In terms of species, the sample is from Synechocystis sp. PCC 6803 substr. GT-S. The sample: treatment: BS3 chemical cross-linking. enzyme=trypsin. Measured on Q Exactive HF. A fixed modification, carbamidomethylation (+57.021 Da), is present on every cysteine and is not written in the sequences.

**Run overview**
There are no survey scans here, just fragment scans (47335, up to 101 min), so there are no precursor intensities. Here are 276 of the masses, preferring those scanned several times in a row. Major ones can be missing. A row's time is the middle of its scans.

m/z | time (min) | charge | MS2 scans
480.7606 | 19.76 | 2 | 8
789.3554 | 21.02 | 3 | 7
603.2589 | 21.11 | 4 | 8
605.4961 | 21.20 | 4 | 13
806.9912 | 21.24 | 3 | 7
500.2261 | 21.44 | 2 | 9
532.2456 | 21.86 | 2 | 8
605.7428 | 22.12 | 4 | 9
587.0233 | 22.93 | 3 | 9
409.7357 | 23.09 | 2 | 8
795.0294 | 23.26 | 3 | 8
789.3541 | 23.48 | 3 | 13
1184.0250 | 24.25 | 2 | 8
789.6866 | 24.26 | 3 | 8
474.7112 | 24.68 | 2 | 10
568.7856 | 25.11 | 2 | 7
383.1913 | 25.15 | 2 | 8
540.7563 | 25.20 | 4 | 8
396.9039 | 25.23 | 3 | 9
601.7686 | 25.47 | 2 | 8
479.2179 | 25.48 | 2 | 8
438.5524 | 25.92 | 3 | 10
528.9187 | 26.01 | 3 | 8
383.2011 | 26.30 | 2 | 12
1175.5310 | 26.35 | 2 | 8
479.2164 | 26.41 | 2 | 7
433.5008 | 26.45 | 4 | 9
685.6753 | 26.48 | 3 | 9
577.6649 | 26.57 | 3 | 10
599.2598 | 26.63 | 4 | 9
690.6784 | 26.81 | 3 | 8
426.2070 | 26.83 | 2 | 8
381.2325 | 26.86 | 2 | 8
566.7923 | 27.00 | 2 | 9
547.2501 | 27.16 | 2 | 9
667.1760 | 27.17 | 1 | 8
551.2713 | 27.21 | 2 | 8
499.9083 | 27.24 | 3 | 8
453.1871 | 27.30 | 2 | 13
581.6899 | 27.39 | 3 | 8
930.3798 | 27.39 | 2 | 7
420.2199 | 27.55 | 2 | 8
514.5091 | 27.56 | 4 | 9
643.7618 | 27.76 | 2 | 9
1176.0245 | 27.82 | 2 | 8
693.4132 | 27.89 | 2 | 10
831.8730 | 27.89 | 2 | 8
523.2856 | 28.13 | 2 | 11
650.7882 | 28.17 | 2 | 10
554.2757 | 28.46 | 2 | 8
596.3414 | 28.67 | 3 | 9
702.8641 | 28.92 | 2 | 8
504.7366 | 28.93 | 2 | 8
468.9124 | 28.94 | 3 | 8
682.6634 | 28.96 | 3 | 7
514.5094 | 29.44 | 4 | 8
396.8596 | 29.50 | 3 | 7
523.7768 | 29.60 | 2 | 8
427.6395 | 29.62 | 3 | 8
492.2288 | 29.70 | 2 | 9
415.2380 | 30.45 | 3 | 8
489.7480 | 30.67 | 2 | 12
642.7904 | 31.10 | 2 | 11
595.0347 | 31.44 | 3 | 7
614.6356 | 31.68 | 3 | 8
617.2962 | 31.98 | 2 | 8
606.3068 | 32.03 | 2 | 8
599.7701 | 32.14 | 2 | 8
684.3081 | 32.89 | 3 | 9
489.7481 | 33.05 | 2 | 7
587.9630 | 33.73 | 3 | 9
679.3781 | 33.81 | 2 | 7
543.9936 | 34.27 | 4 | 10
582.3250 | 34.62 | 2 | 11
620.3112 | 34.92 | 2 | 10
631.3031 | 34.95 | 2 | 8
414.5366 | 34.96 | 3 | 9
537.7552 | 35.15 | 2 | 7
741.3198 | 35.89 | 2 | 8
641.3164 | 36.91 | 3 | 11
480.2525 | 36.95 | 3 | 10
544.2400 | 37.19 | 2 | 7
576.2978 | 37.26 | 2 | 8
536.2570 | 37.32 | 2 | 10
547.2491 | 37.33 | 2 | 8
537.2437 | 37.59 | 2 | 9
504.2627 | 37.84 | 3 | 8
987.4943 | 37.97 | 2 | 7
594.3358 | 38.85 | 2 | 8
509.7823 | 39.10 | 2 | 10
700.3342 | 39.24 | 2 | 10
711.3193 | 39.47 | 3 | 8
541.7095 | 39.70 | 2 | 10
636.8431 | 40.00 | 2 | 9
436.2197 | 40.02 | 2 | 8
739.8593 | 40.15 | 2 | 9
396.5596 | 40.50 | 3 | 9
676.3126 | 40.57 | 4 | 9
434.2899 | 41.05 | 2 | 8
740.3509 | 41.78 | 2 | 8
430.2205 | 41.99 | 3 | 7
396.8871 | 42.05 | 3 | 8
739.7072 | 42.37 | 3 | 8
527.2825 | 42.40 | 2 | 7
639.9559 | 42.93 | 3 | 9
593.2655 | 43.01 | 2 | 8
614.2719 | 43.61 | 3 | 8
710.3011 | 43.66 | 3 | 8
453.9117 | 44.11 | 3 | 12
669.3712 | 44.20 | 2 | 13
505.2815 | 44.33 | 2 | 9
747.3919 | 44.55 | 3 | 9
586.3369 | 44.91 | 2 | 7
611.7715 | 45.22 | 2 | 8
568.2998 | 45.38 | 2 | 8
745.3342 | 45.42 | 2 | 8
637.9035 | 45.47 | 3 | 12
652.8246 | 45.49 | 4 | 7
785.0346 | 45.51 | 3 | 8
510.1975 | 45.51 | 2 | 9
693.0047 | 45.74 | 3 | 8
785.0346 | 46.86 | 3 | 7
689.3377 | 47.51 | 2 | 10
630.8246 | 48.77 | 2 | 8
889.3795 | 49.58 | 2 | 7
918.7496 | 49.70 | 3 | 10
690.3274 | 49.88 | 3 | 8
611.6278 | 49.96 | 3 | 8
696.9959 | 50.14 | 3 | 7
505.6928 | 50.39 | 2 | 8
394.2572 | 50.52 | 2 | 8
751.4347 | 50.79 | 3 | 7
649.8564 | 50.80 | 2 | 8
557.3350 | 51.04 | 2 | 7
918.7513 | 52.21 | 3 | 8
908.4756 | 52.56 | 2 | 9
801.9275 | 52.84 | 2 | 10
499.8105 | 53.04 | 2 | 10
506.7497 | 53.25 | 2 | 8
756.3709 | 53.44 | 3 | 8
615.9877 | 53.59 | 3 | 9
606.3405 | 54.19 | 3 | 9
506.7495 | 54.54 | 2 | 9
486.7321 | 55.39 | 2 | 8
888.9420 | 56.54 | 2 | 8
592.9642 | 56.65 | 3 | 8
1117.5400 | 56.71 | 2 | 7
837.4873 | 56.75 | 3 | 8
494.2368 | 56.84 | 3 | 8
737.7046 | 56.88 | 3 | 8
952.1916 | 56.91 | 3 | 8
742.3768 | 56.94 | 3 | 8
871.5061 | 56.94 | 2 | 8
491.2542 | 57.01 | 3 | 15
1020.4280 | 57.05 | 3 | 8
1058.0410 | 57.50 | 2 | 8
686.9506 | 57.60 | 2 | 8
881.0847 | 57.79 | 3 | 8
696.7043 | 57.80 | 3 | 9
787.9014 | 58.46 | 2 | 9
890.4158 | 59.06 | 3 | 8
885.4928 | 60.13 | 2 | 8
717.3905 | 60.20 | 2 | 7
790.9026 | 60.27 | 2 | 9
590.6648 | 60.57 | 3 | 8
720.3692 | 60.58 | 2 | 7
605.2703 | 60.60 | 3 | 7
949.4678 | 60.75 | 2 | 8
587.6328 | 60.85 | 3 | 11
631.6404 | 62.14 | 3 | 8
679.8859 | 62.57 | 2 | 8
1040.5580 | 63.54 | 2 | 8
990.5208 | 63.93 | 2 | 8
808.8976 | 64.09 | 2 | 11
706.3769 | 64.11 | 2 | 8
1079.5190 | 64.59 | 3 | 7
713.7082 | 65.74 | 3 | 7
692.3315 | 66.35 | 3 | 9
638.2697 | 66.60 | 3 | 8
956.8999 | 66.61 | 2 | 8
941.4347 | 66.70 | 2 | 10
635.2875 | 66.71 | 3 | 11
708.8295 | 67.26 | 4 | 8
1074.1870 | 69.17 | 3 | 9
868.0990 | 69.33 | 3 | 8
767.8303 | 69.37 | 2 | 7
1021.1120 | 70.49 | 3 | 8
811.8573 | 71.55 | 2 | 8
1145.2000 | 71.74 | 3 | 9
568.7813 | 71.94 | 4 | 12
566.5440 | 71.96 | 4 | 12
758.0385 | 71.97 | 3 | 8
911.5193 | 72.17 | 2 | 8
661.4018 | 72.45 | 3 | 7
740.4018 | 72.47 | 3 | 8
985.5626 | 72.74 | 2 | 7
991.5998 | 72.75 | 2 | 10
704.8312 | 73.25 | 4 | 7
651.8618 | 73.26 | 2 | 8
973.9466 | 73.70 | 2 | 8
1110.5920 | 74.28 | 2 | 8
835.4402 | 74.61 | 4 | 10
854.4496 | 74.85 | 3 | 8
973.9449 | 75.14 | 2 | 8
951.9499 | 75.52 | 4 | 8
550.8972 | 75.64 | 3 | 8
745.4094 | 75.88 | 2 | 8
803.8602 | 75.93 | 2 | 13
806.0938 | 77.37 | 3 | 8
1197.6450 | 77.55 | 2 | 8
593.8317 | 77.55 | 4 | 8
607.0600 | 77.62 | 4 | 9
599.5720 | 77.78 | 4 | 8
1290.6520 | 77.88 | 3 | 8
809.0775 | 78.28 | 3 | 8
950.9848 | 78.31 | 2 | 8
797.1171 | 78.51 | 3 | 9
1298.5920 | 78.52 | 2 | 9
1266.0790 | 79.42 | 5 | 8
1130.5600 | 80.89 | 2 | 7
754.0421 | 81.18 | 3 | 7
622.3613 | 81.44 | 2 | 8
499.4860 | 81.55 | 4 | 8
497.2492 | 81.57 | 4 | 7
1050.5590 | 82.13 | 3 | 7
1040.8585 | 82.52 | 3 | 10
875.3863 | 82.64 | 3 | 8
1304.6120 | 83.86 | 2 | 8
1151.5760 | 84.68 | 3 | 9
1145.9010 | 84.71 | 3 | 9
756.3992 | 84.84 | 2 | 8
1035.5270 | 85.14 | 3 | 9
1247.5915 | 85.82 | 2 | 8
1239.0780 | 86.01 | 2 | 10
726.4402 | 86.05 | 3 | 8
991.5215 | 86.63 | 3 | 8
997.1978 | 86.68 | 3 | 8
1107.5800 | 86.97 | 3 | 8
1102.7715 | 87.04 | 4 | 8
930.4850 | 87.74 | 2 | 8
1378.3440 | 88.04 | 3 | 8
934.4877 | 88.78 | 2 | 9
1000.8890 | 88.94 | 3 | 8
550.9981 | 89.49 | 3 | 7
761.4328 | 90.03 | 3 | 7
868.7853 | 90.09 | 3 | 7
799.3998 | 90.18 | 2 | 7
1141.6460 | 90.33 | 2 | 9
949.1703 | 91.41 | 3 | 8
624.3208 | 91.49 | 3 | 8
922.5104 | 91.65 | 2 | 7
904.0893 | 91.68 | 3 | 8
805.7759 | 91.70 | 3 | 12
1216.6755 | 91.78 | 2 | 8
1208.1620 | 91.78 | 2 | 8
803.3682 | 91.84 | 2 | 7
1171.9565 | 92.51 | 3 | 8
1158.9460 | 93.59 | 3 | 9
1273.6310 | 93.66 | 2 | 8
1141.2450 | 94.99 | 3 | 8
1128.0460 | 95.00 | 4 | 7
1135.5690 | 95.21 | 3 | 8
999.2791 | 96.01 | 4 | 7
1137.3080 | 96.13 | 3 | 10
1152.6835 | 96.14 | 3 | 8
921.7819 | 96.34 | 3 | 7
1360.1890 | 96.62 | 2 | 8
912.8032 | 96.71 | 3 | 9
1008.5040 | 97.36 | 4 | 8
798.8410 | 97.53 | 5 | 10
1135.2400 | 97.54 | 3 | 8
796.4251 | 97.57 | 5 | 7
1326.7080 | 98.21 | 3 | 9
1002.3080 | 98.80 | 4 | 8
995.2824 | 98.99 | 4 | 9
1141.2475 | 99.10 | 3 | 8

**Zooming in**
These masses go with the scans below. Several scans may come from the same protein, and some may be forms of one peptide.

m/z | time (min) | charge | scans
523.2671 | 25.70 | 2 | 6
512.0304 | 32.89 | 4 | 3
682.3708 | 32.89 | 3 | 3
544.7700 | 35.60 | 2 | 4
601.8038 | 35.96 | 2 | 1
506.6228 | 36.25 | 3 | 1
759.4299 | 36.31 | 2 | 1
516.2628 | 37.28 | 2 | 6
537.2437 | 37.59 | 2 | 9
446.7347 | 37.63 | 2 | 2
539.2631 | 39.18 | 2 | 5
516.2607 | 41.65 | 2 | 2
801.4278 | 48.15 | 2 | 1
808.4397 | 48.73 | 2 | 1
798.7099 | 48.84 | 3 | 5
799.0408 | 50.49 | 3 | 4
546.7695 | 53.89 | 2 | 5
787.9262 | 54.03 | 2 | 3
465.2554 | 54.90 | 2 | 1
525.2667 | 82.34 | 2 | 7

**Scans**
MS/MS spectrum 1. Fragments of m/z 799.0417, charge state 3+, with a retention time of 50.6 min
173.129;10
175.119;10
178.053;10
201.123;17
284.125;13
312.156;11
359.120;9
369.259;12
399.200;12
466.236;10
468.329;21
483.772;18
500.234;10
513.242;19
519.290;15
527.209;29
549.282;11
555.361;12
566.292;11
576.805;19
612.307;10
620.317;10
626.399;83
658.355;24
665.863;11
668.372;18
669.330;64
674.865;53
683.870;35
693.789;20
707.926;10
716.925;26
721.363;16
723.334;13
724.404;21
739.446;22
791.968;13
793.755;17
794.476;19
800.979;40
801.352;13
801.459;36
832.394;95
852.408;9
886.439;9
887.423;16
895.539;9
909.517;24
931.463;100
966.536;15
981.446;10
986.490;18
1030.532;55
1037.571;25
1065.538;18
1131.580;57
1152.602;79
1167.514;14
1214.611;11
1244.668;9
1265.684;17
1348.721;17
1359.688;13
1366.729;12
ID: RPDIVSPGGN(deam)AYGEEMTATCLR [leaning]; alternatively RPDIVSPGGNAYGEEMTATCLR isolated at M+1 [doubtful]
The extra dalton could be deamidation or an isotope peak.
Source protein: Allophycocyanin alpha chain (apcA, Q01951)
Assigned peaks under the best match: 1065.538 is b11, 668.372 is b6, 721.363 is y6, 1167.514 is y10, 549.282 is y4, 175.119 is y1, 620.317 is y5, 981.446 is y8, 852.408 is y7

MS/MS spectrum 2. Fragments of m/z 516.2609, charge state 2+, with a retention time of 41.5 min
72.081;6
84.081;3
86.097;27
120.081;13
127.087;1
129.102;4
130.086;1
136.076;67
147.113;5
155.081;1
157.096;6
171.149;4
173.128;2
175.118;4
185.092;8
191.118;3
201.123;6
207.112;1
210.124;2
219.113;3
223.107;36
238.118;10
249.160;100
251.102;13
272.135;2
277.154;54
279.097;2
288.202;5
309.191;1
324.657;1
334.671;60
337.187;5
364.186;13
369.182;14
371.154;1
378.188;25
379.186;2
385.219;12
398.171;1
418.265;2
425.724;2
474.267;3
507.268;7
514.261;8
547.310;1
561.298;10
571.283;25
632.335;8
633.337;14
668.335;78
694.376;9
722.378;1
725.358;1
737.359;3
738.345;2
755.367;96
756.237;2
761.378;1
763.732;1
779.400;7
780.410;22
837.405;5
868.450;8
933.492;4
ID: YLSPGELD(-h2o)R [fairly confident]
Source protein: Allophycocyanin alpha chain (apcA, Q01951)
Assigned peaks: 249.160 is a2, 755.367 is y7, 668.335 is y6, 136.076 is immonium Y, 334.671 is y6++, 277.154 is b2, 86.097 is immonium L/I, 378.188 is y7++, 571.283 is y5, 369.182 is y7-H2O++, 364.186 is b3, 385.219 is y3, 514.261 is y4, 185.092 is internal SP, 868.450 is y8, 201.123 is internal LS, 157.096 is internal SP-CO, 175.118 is y1, 737.359 is y7-H2O, 173.128 is internal LS-CO, 738.345 is y7-NH3, 272.135 is y2, 425.724 is y8-H2O++, 127.087 is internal PG-CO, 155.081 is internal PG, 371.154 is internal SPGE

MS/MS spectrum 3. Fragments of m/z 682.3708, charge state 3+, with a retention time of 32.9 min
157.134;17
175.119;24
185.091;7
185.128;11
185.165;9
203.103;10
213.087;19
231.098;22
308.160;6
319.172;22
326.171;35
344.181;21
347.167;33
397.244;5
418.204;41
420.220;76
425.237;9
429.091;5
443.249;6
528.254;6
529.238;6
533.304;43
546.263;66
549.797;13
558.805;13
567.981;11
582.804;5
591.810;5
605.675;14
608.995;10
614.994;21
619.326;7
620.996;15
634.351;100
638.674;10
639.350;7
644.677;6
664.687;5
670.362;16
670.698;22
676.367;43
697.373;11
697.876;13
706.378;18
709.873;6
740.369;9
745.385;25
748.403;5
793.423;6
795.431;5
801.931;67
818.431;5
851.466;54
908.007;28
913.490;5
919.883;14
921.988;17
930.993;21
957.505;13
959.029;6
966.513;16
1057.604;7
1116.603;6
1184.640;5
ID: IAETLTGSRETIVKQAGDR [fairly confident]
Source protein: Allophycocyanin alpha chain (apcA, Q01951)
Assigned peaks: 546.263 is y5, 676.367 is precursor-H2O+++, 418.204 is y4, 326.171 is internal ETL-H2O, 347.167 is y3, 175.119 is y1, 930.993 is y17++, 344.181 is internal ETL, 157.134 is a2, 921.988 is y17-H2O++, 966.513 is y18++, 620.996 is y17+++, 957.505 is y18-H2O++, 549.797 is y10-H2O++, 558.805 is y10++, 185.128 is b2, 644.677 is y18+++, 443.249 is internal ETIV, 1116.603 is y10, 528.254 is y5-H2O, 529.238 is y5-NH3

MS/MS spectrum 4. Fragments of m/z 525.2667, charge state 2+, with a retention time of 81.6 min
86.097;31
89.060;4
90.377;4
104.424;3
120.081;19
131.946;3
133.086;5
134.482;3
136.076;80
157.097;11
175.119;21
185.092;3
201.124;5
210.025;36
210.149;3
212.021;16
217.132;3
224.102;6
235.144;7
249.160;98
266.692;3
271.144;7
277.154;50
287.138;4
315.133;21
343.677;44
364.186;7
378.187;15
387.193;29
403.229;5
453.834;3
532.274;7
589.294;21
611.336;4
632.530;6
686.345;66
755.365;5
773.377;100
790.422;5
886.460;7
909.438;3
Relative to scan 2, the neutral mass is about 18.01 Da heavier. The peaks in common include scan 2's b2, b3 and y1. Shifted by that mass, divided by the ion's charge: that scan's y3 to 403.229, y4 to 532.274, y5 to 589.294, y6 to 686.345, y6++ to 343.677.
ID: YLSPGELDR [confident]
Source protein: Allophycocyanin alpha chain (apcA, Q01951)
Assigned peaks: 773.377 is y7, 249.160 is a2, 136.076 is immonium Y, 686.345 is y6, 277.154 is b2, 343.677 is y6++, 86.097 is immonium L/I, 387.193 is y7++, 589.294 is y5, 175.119 is y1, 378.187 is y7-H2O++, 157.097 is internal SP-CO, 364.186 is b3, 532.274 is y4, 886.460 is y8, 403.229 is y3, 201.124 is internal LS, 755.365 is y7-H2O, 185.092 is internal SP

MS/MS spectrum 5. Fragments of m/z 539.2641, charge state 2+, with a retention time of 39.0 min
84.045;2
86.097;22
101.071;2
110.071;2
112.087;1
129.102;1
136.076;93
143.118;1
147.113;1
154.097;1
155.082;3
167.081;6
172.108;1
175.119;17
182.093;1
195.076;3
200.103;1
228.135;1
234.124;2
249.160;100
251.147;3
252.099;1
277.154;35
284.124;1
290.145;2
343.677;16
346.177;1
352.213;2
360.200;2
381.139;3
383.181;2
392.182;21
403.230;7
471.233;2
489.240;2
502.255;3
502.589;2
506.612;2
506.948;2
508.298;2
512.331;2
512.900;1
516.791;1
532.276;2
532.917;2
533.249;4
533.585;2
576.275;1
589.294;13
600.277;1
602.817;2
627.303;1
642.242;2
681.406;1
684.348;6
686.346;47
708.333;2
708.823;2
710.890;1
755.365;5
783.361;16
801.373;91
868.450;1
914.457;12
Against scan 4, the neutral mass is about 27.99 Da heavier. The peaks in common include scan 4's b2, y1, y3, y4, y5, y6 and y6++. Moved by the same mass: that scan's b3 to 392.182, y7 to 801.373, y8 to 914.457.
ID: YLS(fo)PGELDR [fairly confident]
Source protein: Allophycocyanin alpha chain (apcA, Q01951)
Assigned peaks: 249.160 is a2, 136.076 is immonium Y, 801.373 is y7, 686.346 is y6, 277.154 is b2, 86.097 is immonium L/I, 392.182 is b3, 175.119 is y1, 343.677 is y6++, 783.361 is y7-H2O, 589.294 is y5, 914.457 is y8, 403.230 is y3, 155.082 is internal PG, 84.045 is immonium E-H2O, 290.145 is y2, 532.276 is y4, 112.087 is immonium R-NH3, 284.124 is internal PGE

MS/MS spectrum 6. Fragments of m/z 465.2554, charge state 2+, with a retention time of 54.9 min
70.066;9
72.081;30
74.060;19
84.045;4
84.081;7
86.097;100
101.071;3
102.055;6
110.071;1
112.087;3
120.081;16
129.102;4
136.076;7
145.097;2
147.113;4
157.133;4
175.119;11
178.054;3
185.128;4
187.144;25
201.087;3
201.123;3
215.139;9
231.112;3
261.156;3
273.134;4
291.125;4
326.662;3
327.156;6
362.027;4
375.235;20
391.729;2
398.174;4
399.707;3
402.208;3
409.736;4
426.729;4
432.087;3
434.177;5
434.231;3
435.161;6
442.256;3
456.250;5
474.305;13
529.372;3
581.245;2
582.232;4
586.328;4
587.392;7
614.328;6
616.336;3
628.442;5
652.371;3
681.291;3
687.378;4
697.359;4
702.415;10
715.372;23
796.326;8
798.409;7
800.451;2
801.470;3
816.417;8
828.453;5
ID: IAETLTGS(-h2o)R [doubtful]; alternatively IAETLT(-h2o)GSR [doubtful]
The fragments leave the site open.
Source protein: Allophycocyanin alpha chain (apcA, Q01951), if the peptide is right
Assigned peaks under the best match: 86.097 is immonium L/I, 74.060 is immonium T, 175.119 is y1, 816.417 is y8, 798.409 is y8-H2O, 102.055 is immonium E, 456.250 is precursor-H2O++, 84.045 is immonium E-H2O, 185.128 is b2, 157.133 is a2, 616.336 is y6, 112.087 is immonium R-NH3, 399.707 is y8-H2O++, 402.208 is y4

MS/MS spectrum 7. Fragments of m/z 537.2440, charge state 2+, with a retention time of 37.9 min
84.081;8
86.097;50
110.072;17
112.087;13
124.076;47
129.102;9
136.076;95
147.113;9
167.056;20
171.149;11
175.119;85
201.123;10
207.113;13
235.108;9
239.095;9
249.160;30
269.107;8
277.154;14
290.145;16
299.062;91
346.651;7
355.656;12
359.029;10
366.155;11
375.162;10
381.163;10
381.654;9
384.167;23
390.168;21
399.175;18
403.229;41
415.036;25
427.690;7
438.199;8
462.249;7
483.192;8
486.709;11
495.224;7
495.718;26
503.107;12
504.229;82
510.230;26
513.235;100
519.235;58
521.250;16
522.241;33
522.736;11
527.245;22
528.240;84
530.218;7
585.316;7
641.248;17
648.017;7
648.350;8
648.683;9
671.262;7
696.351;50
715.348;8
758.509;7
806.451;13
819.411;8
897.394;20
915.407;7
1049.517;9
Relative to scan 4, the neutral mass is about 23.95 Da heavier. Recurring here: that scan's b2, y1 and y3. Moved by the same mass, divided by the ion's charge: scan 4's y6++ to 355.656, y7++ to 399.175.
ID: YLSPGELDR with an aluminium ion in place of three protons (+23.958 Da) (unlocalised) [fairly confident]
Source protein: Allophycocyanin alpha chain (apcA, Q01951)
Assigned peaks: 136.076 is immonium Y, 175.119 is y1, 528.240 is precursor-H2O++, 86.097 is immonium L/I, 403.229 is y3, 249.160 is a2, 390.168 is y7-H2O++, 399.175 is y7++, 290.145 is y2, 277.154 is b2, 112.087 is immonium R-NH3, 355.656 is y6++, 346.651 is y6-H2O++, 671.262 is b6

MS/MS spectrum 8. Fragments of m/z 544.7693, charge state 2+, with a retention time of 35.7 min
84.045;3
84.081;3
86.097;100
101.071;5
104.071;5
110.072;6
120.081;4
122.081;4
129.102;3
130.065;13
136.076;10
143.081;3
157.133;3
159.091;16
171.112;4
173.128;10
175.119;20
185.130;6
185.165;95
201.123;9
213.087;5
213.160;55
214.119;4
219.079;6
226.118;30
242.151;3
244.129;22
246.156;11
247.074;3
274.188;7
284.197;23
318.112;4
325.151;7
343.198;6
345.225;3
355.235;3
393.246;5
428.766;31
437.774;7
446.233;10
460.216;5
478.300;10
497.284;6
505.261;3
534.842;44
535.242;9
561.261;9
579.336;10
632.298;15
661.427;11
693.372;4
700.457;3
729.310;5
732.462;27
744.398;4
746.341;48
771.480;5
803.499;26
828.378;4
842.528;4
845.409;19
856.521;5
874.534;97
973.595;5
ID: (carb)-SIVNADAEAR [fairly confident]
Source protein: Allophycocyanin alpha chain (apcA, Q01951)
Assigned peaks: 86.097 is immonium L/I, 746.341 is y7, 226.118 is b2-H2O, 244.129 is b2, 175.119 is y1, 845.409 is y8, 632.298 is y6, 246.156 is y2, 446.233 is y4, 561.261 is y5, 343.198 is b3, 729.310 is y7-NH3, 828.378 is y8-NH3, 84.045 is immonium E-H2O

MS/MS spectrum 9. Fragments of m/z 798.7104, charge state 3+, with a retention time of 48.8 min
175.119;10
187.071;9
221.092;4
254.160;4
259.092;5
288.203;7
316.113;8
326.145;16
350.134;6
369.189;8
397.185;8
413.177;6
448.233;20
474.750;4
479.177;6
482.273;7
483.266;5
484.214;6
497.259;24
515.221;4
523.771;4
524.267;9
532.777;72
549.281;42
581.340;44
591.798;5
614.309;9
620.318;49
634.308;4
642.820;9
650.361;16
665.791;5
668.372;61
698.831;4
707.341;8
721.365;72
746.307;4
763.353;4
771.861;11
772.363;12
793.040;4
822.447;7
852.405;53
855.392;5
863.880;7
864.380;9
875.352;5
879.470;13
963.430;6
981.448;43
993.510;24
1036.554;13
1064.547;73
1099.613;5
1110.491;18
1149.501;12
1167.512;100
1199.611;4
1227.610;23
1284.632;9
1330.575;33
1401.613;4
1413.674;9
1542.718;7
ID: RPDIVSPGGNAYGEEMTATCLR [confident]
Source protein: Allophycocyanin alpha chain (apcA, Q01951)
Assigned peaks: 1167.512 is y10, 1064.547 is b11, 721.365 is y6, 532.777 is b11++, 668.372 is b6, 852.405 is y7, 620.318 is y5, 581.340 is b5, 981.448 is y8, 549.281 is y4, 1330.575 is y11, 497.259 is b10++, 993.510 is b10, 1227.610 is b12, 448.233 is y3, 1110.491 is y9, 326.145 is internal PGGN, 650.361 is b6-H2O, 879.470 is b9, 1036.554 is a11, 772.363 is b15++ isotope, 1149.501 is y10-H2O, 771.861 is b15++, 175.119 is y1, 1284.632 is b13, 187.071 is internal GE, 524.267 is b11-NH3++, 1413.674 is b14, 614.309 is b12++, 864.380 is y16++ isotope, 642.820 is b13++, 707.341 is b14++, 369.189 is b3, 316.113 is internal GEE, 397.185 is internal PGGNA, 1542.718 is b15, 288.203 is y2, 482.273 is b4, 822.447 is b8, 863.880 is y16++, 350.134 is internal YGE, 479.177 is internal YGEE, 963.430 is y8-H2O, 665.791 is y11++, 259.092 is internal EE, 763.353 is b15-NH3++, 634.308 is b13-NH3++, 523.771 is b11-H2O++, 221.092 is internal YG, 254.160 is b2, 793.040 is precursor-NH3+++, 1401.613 is y12, 698.831 is b14-NH3++, 1199.611 is a12

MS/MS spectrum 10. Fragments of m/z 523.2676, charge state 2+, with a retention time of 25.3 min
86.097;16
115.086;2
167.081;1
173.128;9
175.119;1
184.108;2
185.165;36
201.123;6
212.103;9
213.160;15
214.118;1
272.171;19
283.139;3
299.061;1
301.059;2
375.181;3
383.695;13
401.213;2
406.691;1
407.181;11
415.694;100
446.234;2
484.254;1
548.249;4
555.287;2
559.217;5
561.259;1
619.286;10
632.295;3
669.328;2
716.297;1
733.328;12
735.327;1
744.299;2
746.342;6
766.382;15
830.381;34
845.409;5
Compared with scan 8, this peptide measures about 43.00 Da lighter. Recurring here: scan 8's y1, y4, y5, y6, y7 and y8. Shifted by that mass: that scan's b2 to 201.123.
ID: SIVNADAEAR [fairly confident]
Source protein: Allophycocyanin alpha chain (apcA, Q01951)
Assigned peaks: 86.097 is immonium L/I, 173.128 is a2, 746.342 is y7, 201.123 is b2, 845.409 is y8, 632.295 is y6, 446.234 is y4, 561.259 is y5, 175.119 is y1

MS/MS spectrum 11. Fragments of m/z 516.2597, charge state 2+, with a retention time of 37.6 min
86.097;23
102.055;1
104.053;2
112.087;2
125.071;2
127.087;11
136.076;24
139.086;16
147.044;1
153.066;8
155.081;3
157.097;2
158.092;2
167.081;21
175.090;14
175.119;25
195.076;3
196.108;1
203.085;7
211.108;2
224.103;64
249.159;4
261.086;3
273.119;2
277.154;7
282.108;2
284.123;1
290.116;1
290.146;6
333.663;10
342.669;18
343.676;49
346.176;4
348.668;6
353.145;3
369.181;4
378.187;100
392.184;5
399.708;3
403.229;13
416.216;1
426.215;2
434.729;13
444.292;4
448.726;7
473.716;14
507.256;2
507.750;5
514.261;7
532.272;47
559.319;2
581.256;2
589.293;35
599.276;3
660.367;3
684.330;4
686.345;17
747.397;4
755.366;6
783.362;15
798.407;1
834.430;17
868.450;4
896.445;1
The same precursor as scan 2, but 4 min earlier. A modification may sit on another residue here, which would move the fragments between the two sites. The peaks in common include scan 2's b2, y1, y7, y7++ and y8.
ID: YLS(-h2o)PGELDR [fairly confident]
Source protein: Allophycocyanin alpha chain (apcA, Q01951)
Assigned peaks: 378.187 is y7++, 224.103 is internal S(-h2o)PG, 343.676 is y6++, 532.272 is y4, 589.293 is y5, 175.119 is y1, 136.076 is immonium Y, 86.097 is immonium L/I, 167.081 is internal S(-h2o)P, 686.345 is y6, 139.086 is internal S(-h2o)P-CO, 403.229 is y3, 434.729 is y8++, 127.087 is internal PG-CO, 277.154 is b2, 514.261 is y4-H2O, 290.146 is y2, 755.366 is y7, 507.750 is precursor-NH3++, 346.176 is b3, 369.181 is y7-H2O++, 249.159 is a2, 868.450 is y8, 155.081 is internal PG, 353.145 is internal S(-h2o)PGE, 507.256 is precursor-H2O++, 112.087 is immonium R-NH3, 426.215 is y8-NH3++, 273.119 is y2-NH3, 158.092 is y1-NH3, 102.055 is immonium E, 284.123 is internal PGE

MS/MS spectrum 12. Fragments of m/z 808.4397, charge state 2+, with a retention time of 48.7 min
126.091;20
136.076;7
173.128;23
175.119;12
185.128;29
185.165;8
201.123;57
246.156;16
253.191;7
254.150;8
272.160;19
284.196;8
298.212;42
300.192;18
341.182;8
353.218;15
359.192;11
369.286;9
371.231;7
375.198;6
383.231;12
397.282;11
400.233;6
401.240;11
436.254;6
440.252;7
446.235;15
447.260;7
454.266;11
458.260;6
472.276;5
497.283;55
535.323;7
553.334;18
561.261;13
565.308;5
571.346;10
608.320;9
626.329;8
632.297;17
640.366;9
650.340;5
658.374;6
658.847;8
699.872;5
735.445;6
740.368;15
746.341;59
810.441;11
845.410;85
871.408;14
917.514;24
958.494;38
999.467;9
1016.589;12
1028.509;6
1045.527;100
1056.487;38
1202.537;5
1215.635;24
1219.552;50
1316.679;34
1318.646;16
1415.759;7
Against scan 10, this peptide measures about 570.34 Da heavier. Shared peaks include that scan's b2, y1, y4, y5, y6, y7 and y8.
ID: SIVTK(ac)SIVNADAEAR [confident]
Source protein: Allophycocyanin alpha chain (apcA, Q01951)
Assigned peaks: 1045.527 is y10, 845.410 is y8, 746.341 is y7, 201.123 is b2, 958.494 is y9, 1316.679 is y12, 1215.635 is y11, 173.128 is a2, 126.091 is immonium K(ac)-NH3, 272.160 is internal TK(ac), 553.334 is b5-H2O, 300.192 is b3, 632.297 is y6, 246.156 is y2, 353.218 is internal VTK(ac)-H2O, 446.235 is y4, 561.261 is y5, 175.119 is y1, 383.231 is b4-H2O, 359.192 is internal TK(ac)S, 401.240 is b4, 571.346 is b5, 608.320 is y11++, 640.366 is b6-H2O, 341.182 is internal TK(ac)S-H2O, 254.150 is internal TK(ac)-H2O, 658.847 is y12++, 1415.759 is y13, 371.231 is internal VTK(ac), 458.260 is internal VTK(ac)S, 658.374 is b6, 375.198 is y3, 1028.509 is y10-NH3, 472.276 is internal TK(ac)SI
Likely also present: IALVYGQMNEPPGAR (2+, m/z 808.41): 185.128 is b2, 298.212 is b3, 397.282 is b4, 400.233 is y4, 497.283 is y5, 626.329 is y6, 740.368 is y7, 871.408 is y8, 999.467 is y9, 1056.487 is y10, 1219.552 is y11

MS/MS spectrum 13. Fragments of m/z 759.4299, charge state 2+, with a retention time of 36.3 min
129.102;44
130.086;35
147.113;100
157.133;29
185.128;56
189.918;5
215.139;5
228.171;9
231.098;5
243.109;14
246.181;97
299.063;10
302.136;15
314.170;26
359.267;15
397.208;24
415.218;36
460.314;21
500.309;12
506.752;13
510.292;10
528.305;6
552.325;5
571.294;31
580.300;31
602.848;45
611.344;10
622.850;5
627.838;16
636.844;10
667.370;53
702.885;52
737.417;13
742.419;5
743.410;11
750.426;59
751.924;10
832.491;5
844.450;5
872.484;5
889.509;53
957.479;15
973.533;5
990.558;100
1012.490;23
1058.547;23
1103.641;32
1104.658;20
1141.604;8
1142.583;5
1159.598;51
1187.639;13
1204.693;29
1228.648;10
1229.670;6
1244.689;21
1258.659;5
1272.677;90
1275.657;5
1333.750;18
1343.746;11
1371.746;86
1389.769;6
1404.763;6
Compared with scan 3, the neutral mass is about 527.25 Da lighter. Recurring here: that scan's b2. Moved by the same mass, divided by the ion's charge: that scan's y17++ to 667.370 (y12++ here), y18++ to 702.885 (y13++ here).
ID: IAETLTGSRETIVK [confident]
Source protein: Allophycocyanin alpha chain (apcA, Q01951)
Assigned peaks: 147.113 is y1, 990.558 is y9, 246.181 is y2, 1272.677 is b12, 1371.746 is b13, 750.426 is precursor-H2O++, 185.128 is b2, 667.370 is y12++, 889.509 is y8, 702.885 is y13++, 1159.598 is b11, 602.848 is y11++, 129.102 is y1-H2O, 415.218 is b4, 130.086 is y1-NH3, 1103.641 is y10, 571.294 is b11-H2O++, 580.300 is b11++, 157.133 is a2, 1204.693 is y11, 314.170 is b3, 397.208 is b4-H2O, 1058.547 is b10, 460.314 is y4, 1244.689 is a12, 627.838 is b12-H2O++, 359.267 is y3, 302.136 is internal AET, 500.309 is a5, 1343.746 is a13, 611.344 is b6-H2O, 510.292 is b5-H2O, 636.844 is b12++, 228.171 is y2-H2O, 528.305 is b5, 1404.763 is y13, 231.098 is internal ET, 973.533 is y9-NH3, 832.491 is y7, 872.484 is y8-NH3, 215.139 is internal TL, 552.325 is y10++

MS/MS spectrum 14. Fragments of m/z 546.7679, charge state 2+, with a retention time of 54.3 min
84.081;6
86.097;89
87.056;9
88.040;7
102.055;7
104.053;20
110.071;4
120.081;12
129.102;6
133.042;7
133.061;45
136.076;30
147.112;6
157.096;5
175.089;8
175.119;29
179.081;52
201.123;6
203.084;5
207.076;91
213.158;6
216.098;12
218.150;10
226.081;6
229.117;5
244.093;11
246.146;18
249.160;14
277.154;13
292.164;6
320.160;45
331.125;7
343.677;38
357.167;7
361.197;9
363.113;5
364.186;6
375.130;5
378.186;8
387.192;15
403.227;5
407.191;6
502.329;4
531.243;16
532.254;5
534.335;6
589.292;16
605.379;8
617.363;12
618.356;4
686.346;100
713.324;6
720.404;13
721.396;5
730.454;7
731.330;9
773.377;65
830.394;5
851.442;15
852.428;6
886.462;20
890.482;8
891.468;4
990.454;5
Against scan 4, this peptide measures about 43.00 Da heavier. Recurring here: that scan's y1, y3, y5, y6, y6++, y7, y7++ and y8. Shifted by that mass: that scan's b2 to 320.160, b3 to 407.191.
ID: (carb)-YLSPGELDR [fairly confident]
Source protein: Allophycocyanin alpha chain (apcA, Q01951)
Assigned peaks: 686.346 is y6, 207.076 is b1, 86.097 is immonium L/I, 773.377 is y7, 179.081 is a1, 320.160 is b2, 343.677 is y6++, 136.076 is immonium Y, 175.119 is y1, 886.462 is y8, 589.292 is y5, 387.192 is y7++, 378.186 is y7-H2O++, 102.055 is immonium E, 88.040 is immonium D, 201.123 is internal LS, 407.191 is b3, 292.164 is a2, 403.227 is y3, 229.117 is internal LD

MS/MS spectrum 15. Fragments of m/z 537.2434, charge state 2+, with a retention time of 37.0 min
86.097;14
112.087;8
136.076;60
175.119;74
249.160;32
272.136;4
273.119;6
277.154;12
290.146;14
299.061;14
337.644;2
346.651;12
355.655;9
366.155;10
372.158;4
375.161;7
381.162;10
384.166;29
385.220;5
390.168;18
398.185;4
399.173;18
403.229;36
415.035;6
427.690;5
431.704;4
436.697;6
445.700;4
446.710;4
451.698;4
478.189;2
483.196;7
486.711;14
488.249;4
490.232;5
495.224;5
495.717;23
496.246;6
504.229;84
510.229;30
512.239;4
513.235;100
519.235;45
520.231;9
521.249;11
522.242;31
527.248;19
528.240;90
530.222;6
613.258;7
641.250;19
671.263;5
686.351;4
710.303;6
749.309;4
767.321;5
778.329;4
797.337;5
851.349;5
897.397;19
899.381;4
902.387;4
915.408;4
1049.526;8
Same precursor as scan 7. Shared peaks include that scan's b2, b6, y1, y2, y3, y6++ and y7++.
ID: YLSPGELDR and an aluminium ion in place of three protons (+23.958 Da), position not fixed by the fragments [fairly confident]
Source protein: Allophycocyanin alpha chain (apcA, Q01951)
Assigned peaks: 528.240 is precursor-H2O++, 175.119 is y1, 136.076 is immonium Y, 403.229 is y3, 249.160 is a2, 390.168 is y7-H2O++, 399.173 is y7++, 290.146 is y2, 86.097 is immonium L/I, 346.651 is y6-H2O++, 277.154 is b2, 355.655 is y6++, 112.087 is immonium R-NH3, 613.258 is y5, 273.119 is y2-NH3, 710.303 is y6, 671.263 is b6, 385.220 is y3-H2O, 797.337 is y7, 899.381 is b8, 446.710 is y8-H2O++, 272.136 is y2-H2O

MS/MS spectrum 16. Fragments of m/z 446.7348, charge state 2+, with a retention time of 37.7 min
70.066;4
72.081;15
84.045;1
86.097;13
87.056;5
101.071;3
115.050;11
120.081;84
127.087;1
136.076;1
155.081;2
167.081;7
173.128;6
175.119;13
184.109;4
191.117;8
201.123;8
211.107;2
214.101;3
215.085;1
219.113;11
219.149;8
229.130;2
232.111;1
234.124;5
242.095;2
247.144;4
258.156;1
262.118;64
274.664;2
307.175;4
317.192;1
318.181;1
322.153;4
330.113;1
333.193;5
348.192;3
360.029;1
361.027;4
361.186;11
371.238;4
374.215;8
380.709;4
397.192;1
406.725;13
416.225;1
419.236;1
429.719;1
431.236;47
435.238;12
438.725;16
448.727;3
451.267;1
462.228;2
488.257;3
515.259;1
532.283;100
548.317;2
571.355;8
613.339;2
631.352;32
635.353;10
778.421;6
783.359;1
ID: (carb)-AFVTGGAAR [fairly confident]
Source protein: Allophycocyanin alpha chain (apcA, Q01951)
Assigned peaks: 532.283 is y6, 120.081 is immonium F, 262.118 is b2, 431.236 is y5, 631.352 is y7, 72.081 is immonium V, 175.119 is y1, 115.050 is b1, 361.186 is b3, 201.123 is internal VT, 219.149 is internal FV-CO, 374.215 is y4, 778.421 is y8, 173.128 is internal VT-CO, 333.193 is a3, 87.056 is a1, 234.124 is a2, 247.144 is internal FV, 307.175 is y7-H2O++, 380.709 is y8-H2O++, 348.192 is internal FVT, 229.130 is y2-NH3, 613.339 is y7-H2O, 317.192 is y3, 515.259 is y6-NH3

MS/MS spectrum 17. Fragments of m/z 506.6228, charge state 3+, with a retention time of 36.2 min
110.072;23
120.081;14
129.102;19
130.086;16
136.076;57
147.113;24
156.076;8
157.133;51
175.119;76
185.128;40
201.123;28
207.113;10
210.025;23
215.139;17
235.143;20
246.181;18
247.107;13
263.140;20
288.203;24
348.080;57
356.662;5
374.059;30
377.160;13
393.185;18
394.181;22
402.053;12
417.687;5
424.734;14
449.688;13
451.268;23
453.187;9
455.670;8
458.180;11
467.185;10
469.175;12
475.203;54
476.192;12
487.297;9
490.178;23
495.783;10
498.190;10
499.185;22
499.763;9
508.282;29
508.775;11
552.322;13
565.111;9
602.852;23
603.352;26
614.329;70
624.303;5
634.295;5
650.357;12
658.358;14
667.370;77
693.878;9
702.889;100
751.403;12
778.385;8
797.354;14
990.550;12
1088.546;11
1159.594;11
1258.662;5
Same neutral mass as scan 13, at another charge and at about the same time. Shared peaks include scan 13's b11, y1, y2, y9, y10++, y11++, y12++ and y13++.
ID: IAETLTGSRETIVK [confident]
Source protein: Allophycocyanin alpha chain (apcA, Q01951)
Assigned peaks: 702.889 is y13++, 667.370 is y12++, 157.133 is a2, 185.128 is b2, 603.352 is y11++ isotope, 147.113 is y1, 602.852 is y11++, 129.102 is y1-H2O, 246.181 is y2, 130.086 is y1-NH3, 658.358 is y12-H2O++, 552.322 is y10++, 990.550 is y9, 1159.594 is b11, 495.783 is y9++, 693.878 is y13-H2O++

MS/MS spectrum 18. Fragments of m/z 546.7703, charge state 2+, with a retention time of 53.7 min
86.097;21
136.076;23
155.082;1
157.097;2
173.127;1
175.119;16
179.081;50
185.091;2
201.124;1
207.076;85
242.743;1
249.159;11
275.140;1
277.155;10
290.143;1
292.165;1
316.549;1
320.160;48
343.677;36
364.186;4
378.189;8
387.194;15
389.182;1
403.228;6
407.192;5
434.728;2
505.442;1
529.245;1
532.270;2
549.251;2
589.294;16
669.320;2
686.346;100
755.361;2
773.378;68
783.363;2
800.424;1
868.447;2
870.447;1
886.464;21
The same precursor as scan 14. The peaks in common include that scan's y1, y3, y5, y6, y6++, y7, y7++ and y8.
ID: (carb)-YLSPGELDR [fairly confident]
Source protein: Allophycocyanin alpha chain (apcA, Q01951)
Assigned peaks: 686.346 is y6, 207.076 is b1, 773.378 is y7, 179.081 is a1, 320.160 is b2, 343.677 is y6++, 136.076 is immonium Y, 86.097 is immonium L/I, 886.464 is y8, 589.294 is y5, 175.119 is y1, 387.194 is y7++, 378.189 is y7-H2O++, 403.228 is y3, 407.192 is b3, 434.728 is y8-H2O++, 532.270 is y4, 669.320 is y6-NH3, 755.361 is y7-H2O, 185.091 is internal SP, 868.447 is y8-H2O, 157.097 is internal SP-CO, 389.182 is b3-H2O, 201.124 is internal LS, 290.143 is y2, 292.165 is a2, 173.127 is internal LS-CO, 155.082 is internal PG

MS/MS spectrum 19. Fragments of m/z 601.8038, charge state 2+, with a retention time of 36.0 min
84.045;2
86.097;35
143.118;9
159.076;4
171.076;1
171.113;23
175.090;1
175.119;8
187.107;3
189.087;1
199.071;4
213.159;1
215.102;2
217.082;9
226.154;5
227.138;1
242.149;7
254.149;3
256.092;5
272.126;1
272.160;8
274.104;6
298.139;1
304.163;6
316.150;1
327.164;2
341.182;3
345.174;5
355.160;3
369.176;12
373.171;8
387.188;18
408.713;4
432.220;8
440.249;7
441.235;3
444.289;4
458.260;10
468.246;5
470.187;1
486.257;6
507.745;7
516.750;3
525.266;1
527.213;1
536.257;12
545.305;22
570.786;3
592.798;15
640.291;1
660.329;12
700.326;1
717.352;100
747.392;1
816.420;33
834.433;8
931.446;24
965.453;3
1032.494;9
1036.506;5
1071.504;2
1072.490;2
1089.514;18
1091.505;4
ID: GLTACLEPWR [leaning]; alternatively LGTACLEPWR [doubtful]
The peaks leave doubt about the order of one residue pair.
Source protein: Thiamine-monophosphate kinase (thiL, P72787), if the peptide is right
Assigned peaks under the best match: 86.097 is immonium L/I, 931.446 is y7, 171.113 is b2, 592.798 is precursor-H2O++, 143.118 is a2, 1032.494 is y8, 272.160 is b3, 175.119 is y1, 507.745 is y8-H2O++, 516.750 is y8++, 254.149 is b3-H2O, 84.045 is immonium E-H2O

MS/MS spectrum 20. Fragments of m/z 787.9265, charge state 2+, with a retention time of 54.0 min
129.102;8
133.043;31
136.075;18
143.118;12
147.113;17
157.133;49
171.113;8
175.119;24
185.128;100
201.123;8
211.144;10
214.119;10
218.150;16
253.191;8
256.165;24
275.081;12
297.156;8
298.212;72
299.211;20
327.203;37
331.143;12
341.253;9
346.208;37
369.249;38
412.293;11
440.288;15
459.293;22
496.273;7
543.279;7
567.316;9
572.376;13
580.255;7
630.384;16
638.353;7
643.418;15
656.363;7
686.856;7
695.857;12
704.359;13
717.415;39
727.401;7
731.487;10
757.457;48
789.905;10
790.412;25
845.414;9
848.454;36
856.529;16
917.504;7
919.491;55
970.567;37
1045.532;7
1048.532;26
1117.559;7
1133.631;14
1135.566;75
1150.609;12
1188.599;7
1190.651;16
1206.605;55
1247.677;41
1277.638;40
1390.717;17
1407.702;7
ID: SIVTKSIVNADAEAR isolated at M+1 [doubtful]; alternatively IAAAAM(ox)INANSATIVK [doubtful]
More than one peptide fits the precursor and some of the fragments.
Source protein: Allophycocyanin alpha chain (apcA, Q01951), if the peptide is right
Assigned peaks under the best match: 175.119 is y1, 845.414 is y8, 201.123 is b2, 1045.532 is y10

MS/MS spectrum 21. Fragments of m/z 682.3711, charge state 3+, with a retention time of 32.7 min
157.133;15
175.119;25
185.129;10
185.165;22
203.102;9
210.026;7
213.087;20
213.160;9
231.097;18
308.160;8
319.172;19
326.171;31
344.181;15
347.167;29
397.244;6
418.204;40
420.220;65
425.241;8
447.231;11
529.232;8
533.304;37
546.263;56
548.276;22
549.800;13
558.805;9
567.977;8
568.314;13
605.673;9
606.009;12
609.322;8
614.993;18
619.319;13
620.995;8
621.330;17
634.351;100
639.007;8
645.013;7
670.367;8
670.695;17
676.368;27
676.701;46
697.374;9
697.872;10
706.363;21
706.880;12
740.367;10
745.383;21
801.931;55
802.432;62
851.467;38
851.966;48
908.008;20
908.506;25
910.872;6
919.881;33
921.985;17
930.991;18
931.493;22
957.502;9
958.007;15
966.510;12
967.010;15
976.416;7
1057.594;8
Same precursor as scan 3 and at about the same time. Recurring here: scan 3's y1, y3, y4, y5, y10++, y17++, y17+++ and y18++.
ID: IAETLTGSRETIVKQAGDR [fairly confident]
Source protein: Allophycocyanin alpha chain (apcA, Q01951)
Assigned peaks: 546.263 is y5, 676.701 is precursor-NH3+++, 418.204 is y4, 326.171 is internal ETL-H2O, 347.167 is y3, 676.368 is precursor-H2O+++, 175.119 is y1, 931.493 is y17++ isotope, 930.991 is y17++, 921.985 is y17-H2O++, 621.330 is y17+++ isotope, 157.133 is a2, 958.007 is y18-H2O++ isotope, 344.181 is internal ETL, 967.010 is y18++ isotope, 549.800 is y10-H2O++, 966.510 is y18++, 185.129 is b2, 558.805 is y10++, 957.502 is y18-H2O++, 620.995 is y17+++, 529.232 is y5-NH3

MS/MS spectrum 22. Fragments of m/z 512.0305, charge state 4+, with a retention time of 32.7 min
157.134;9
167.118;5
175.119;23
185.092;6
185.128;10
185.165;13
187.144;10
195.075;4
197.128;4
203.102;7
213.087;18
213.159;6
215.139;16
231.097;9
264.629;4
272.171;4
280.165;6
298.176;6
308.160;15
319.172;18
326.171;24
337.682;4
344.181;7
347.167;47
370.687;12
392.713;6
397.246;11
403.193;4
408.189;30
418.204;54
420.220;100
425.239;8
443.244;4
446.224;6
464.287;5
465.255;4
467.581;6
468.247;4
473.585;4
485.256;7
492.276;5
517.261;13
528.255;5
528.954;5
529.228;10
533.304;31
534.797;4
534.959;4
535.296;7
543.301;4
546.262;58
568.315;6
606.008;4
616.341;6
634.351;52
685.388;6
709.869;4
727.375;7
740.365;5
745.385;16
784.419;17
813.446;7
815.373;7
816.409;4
The same neutral mass as scan 21, at another charge and at about the same time. Shared peaks include that scan's b2, y1, y3, y4 and y5.
ID: IAETLTGSRETIVKQAGDR [fairly confident]
Source protein: Allophycocyanin alpha chain (apcA, Q01951)
Assigned peaks: 546.262 is y5, 418.204 is y4, 347.167 is y3, 326.171 is internal ETL-H2O, 175.119 is y1, 185.128 is b2, 157.134 is a2, 344.181 is internal ETL, 167.118 is b2-H2O, 528.255 is y5-H2O, 337.682 is y6++, 543.301 is b15+++, 465.255 is b9++, 264.629 is y5-H2O++

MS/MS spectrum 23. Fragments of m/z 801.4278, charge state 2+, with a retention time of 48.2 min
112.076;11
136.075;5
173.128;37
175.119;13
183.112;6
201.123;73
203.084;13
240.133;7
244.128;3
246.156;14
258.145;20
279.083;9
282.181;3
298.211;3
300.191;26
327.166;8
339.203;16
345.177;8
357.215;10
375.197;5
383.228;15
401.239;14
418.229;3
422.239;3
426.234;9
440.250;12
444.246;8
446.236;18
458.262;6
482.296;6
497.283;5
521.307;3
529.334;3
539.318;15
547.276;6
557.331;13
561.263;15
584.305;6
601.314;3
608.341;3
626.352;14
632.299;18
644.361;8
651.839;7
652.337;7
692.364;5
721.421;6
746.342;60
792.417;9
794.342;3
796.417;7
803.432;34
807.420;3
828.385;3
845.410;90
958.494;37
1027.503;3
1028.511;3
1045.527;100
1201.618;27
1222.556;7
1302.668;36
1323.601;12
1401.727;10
Relative to scan 12, this peptide measures about 14.02 Da lighter. The peaks in common include that scan's y3, y4, y5, y6, y7, y8, y9 and y10. Shifted by that mass, divided by the ion's charge: scan 12's b5 to 557.331, b6 to 644.361, y11 to 1201.618, y11++ to 601.314, y12 to 1302.668.
ID: SIVTK(fo)SIVNADAEAR [fairly confident]
Source protein: Allophycocyanin alpha chain (apcA, Q01951)
Assigned peaks: 1045.527 is y10, 845.410 is y8, 201.123 is b2, 746.342 is y7, 958.494 is y9, 173.128 is a2, 1302.668 is y12, 1201.618 is y11, 300.191 is b3, 258.145 is internal TK(fo), 632.299 is y6, 446.236 is y4, 339.203 is internal VTK(fo)-H2O, 539.318 is b5-H2O, 561.263 is y5, 383.228 is b4-H2O, 401.239 is b4, 626.352 is b6-H2O, 246.156 is y2, 557.331 is b5, 175.119 is y1, 357.215 is internal VTK(fo), 1401.727 is y13, 792.417 is precursor-H2O++, 327.166 is internal TK(fo)S-H2O, 444.246 is internal VTK(fo)S, 345.177 is internal TK(fo)S, 644.361 is b6, 652.337 is y12++ isotope, 240.133 is internal TK(fo)-H2O, 651.839 is y12++, 458.262 is internal TK(fo)SI, 183.112 is b2-H2O, 692.364 is y13-H2O++, 375.197 is y3, 529.334 is a5, 601.314 is y11++, 282.181 is b3-H2O, 828.385 is y8-NH3, 244.128 is internal K(fo)S

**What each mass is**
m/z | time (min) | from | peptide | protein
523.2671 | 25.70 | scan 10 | SIVNADAEAR | apcA
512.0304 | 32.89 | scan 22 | IAETLTGSRETIVKQAGDR | apcA
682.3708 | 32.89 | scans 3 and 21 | IAETLTGSRETIVKQAGDR | apcA
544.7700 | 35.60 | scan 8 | (carb)-SIVNADAEAR | apcA
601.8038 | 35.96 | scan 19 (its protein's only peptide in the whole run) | GLTACLEPWR (uncertain) | thiL, if the peptide is right (rests on one peptide)
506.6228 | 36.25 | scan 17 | IAETLTGSRETIVK | apcA
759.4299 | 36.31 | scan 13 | IAETLTGSRETIVK | apcA
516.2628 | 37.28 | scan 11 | YLS(-h2o)PGELDR | apcA
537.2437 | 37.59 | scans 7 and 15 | YLSPGELDR and an aluminium ion in place of three protons (+23.958 Da), position not fixed by the fragments | apcA
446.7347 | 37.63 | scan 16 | (carb)-AFVTGGAAR | apcA
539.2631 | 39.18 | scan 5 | YLS(fo)PGELDR | apcA
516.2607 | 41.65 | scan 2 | YLSPGELD(-h2o)R | apcA
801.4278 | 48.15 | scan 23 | SIVTK(fo)SIVNADAEAR | apcA
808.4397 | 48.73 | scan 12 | SIVTK(ac)SIVNADAEAR | apcA
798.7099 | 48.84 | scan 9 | RPDIVSPGGNAYGEEMTATCLR | apcA
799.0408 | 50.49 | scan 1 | RPDIVSPGGN(deam)AYGEEMTATCLR (uncertain) | apcA
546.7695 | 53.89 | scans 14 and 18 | (carb)-YLSPGELDR | apcA
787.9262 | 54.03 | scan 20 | SIVTKSIVNADAEAR isolated at M+1 (only a guess) | apcA, if the peptide is right
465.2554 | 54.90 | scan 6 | IAETLTGS(-h2o)R (only a guess) | apcA, if the peptide is right
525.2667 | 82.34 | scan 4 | YLSPGELDR | apcA

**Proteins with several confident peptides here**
- Scans 1, 2, 3, 4, 5, 7, 8, 9, 10, 11, 12, 13, 14, 15, 16, 17, 18, 21, 22 and 23: 7 peptides of Allophycocyanin alpha chain (apcA, Q01951). These scans cover residues 2-25, 28-36, 39-57 and 62-83 of its 161 residues. Scans 6 and 20 may belong here too.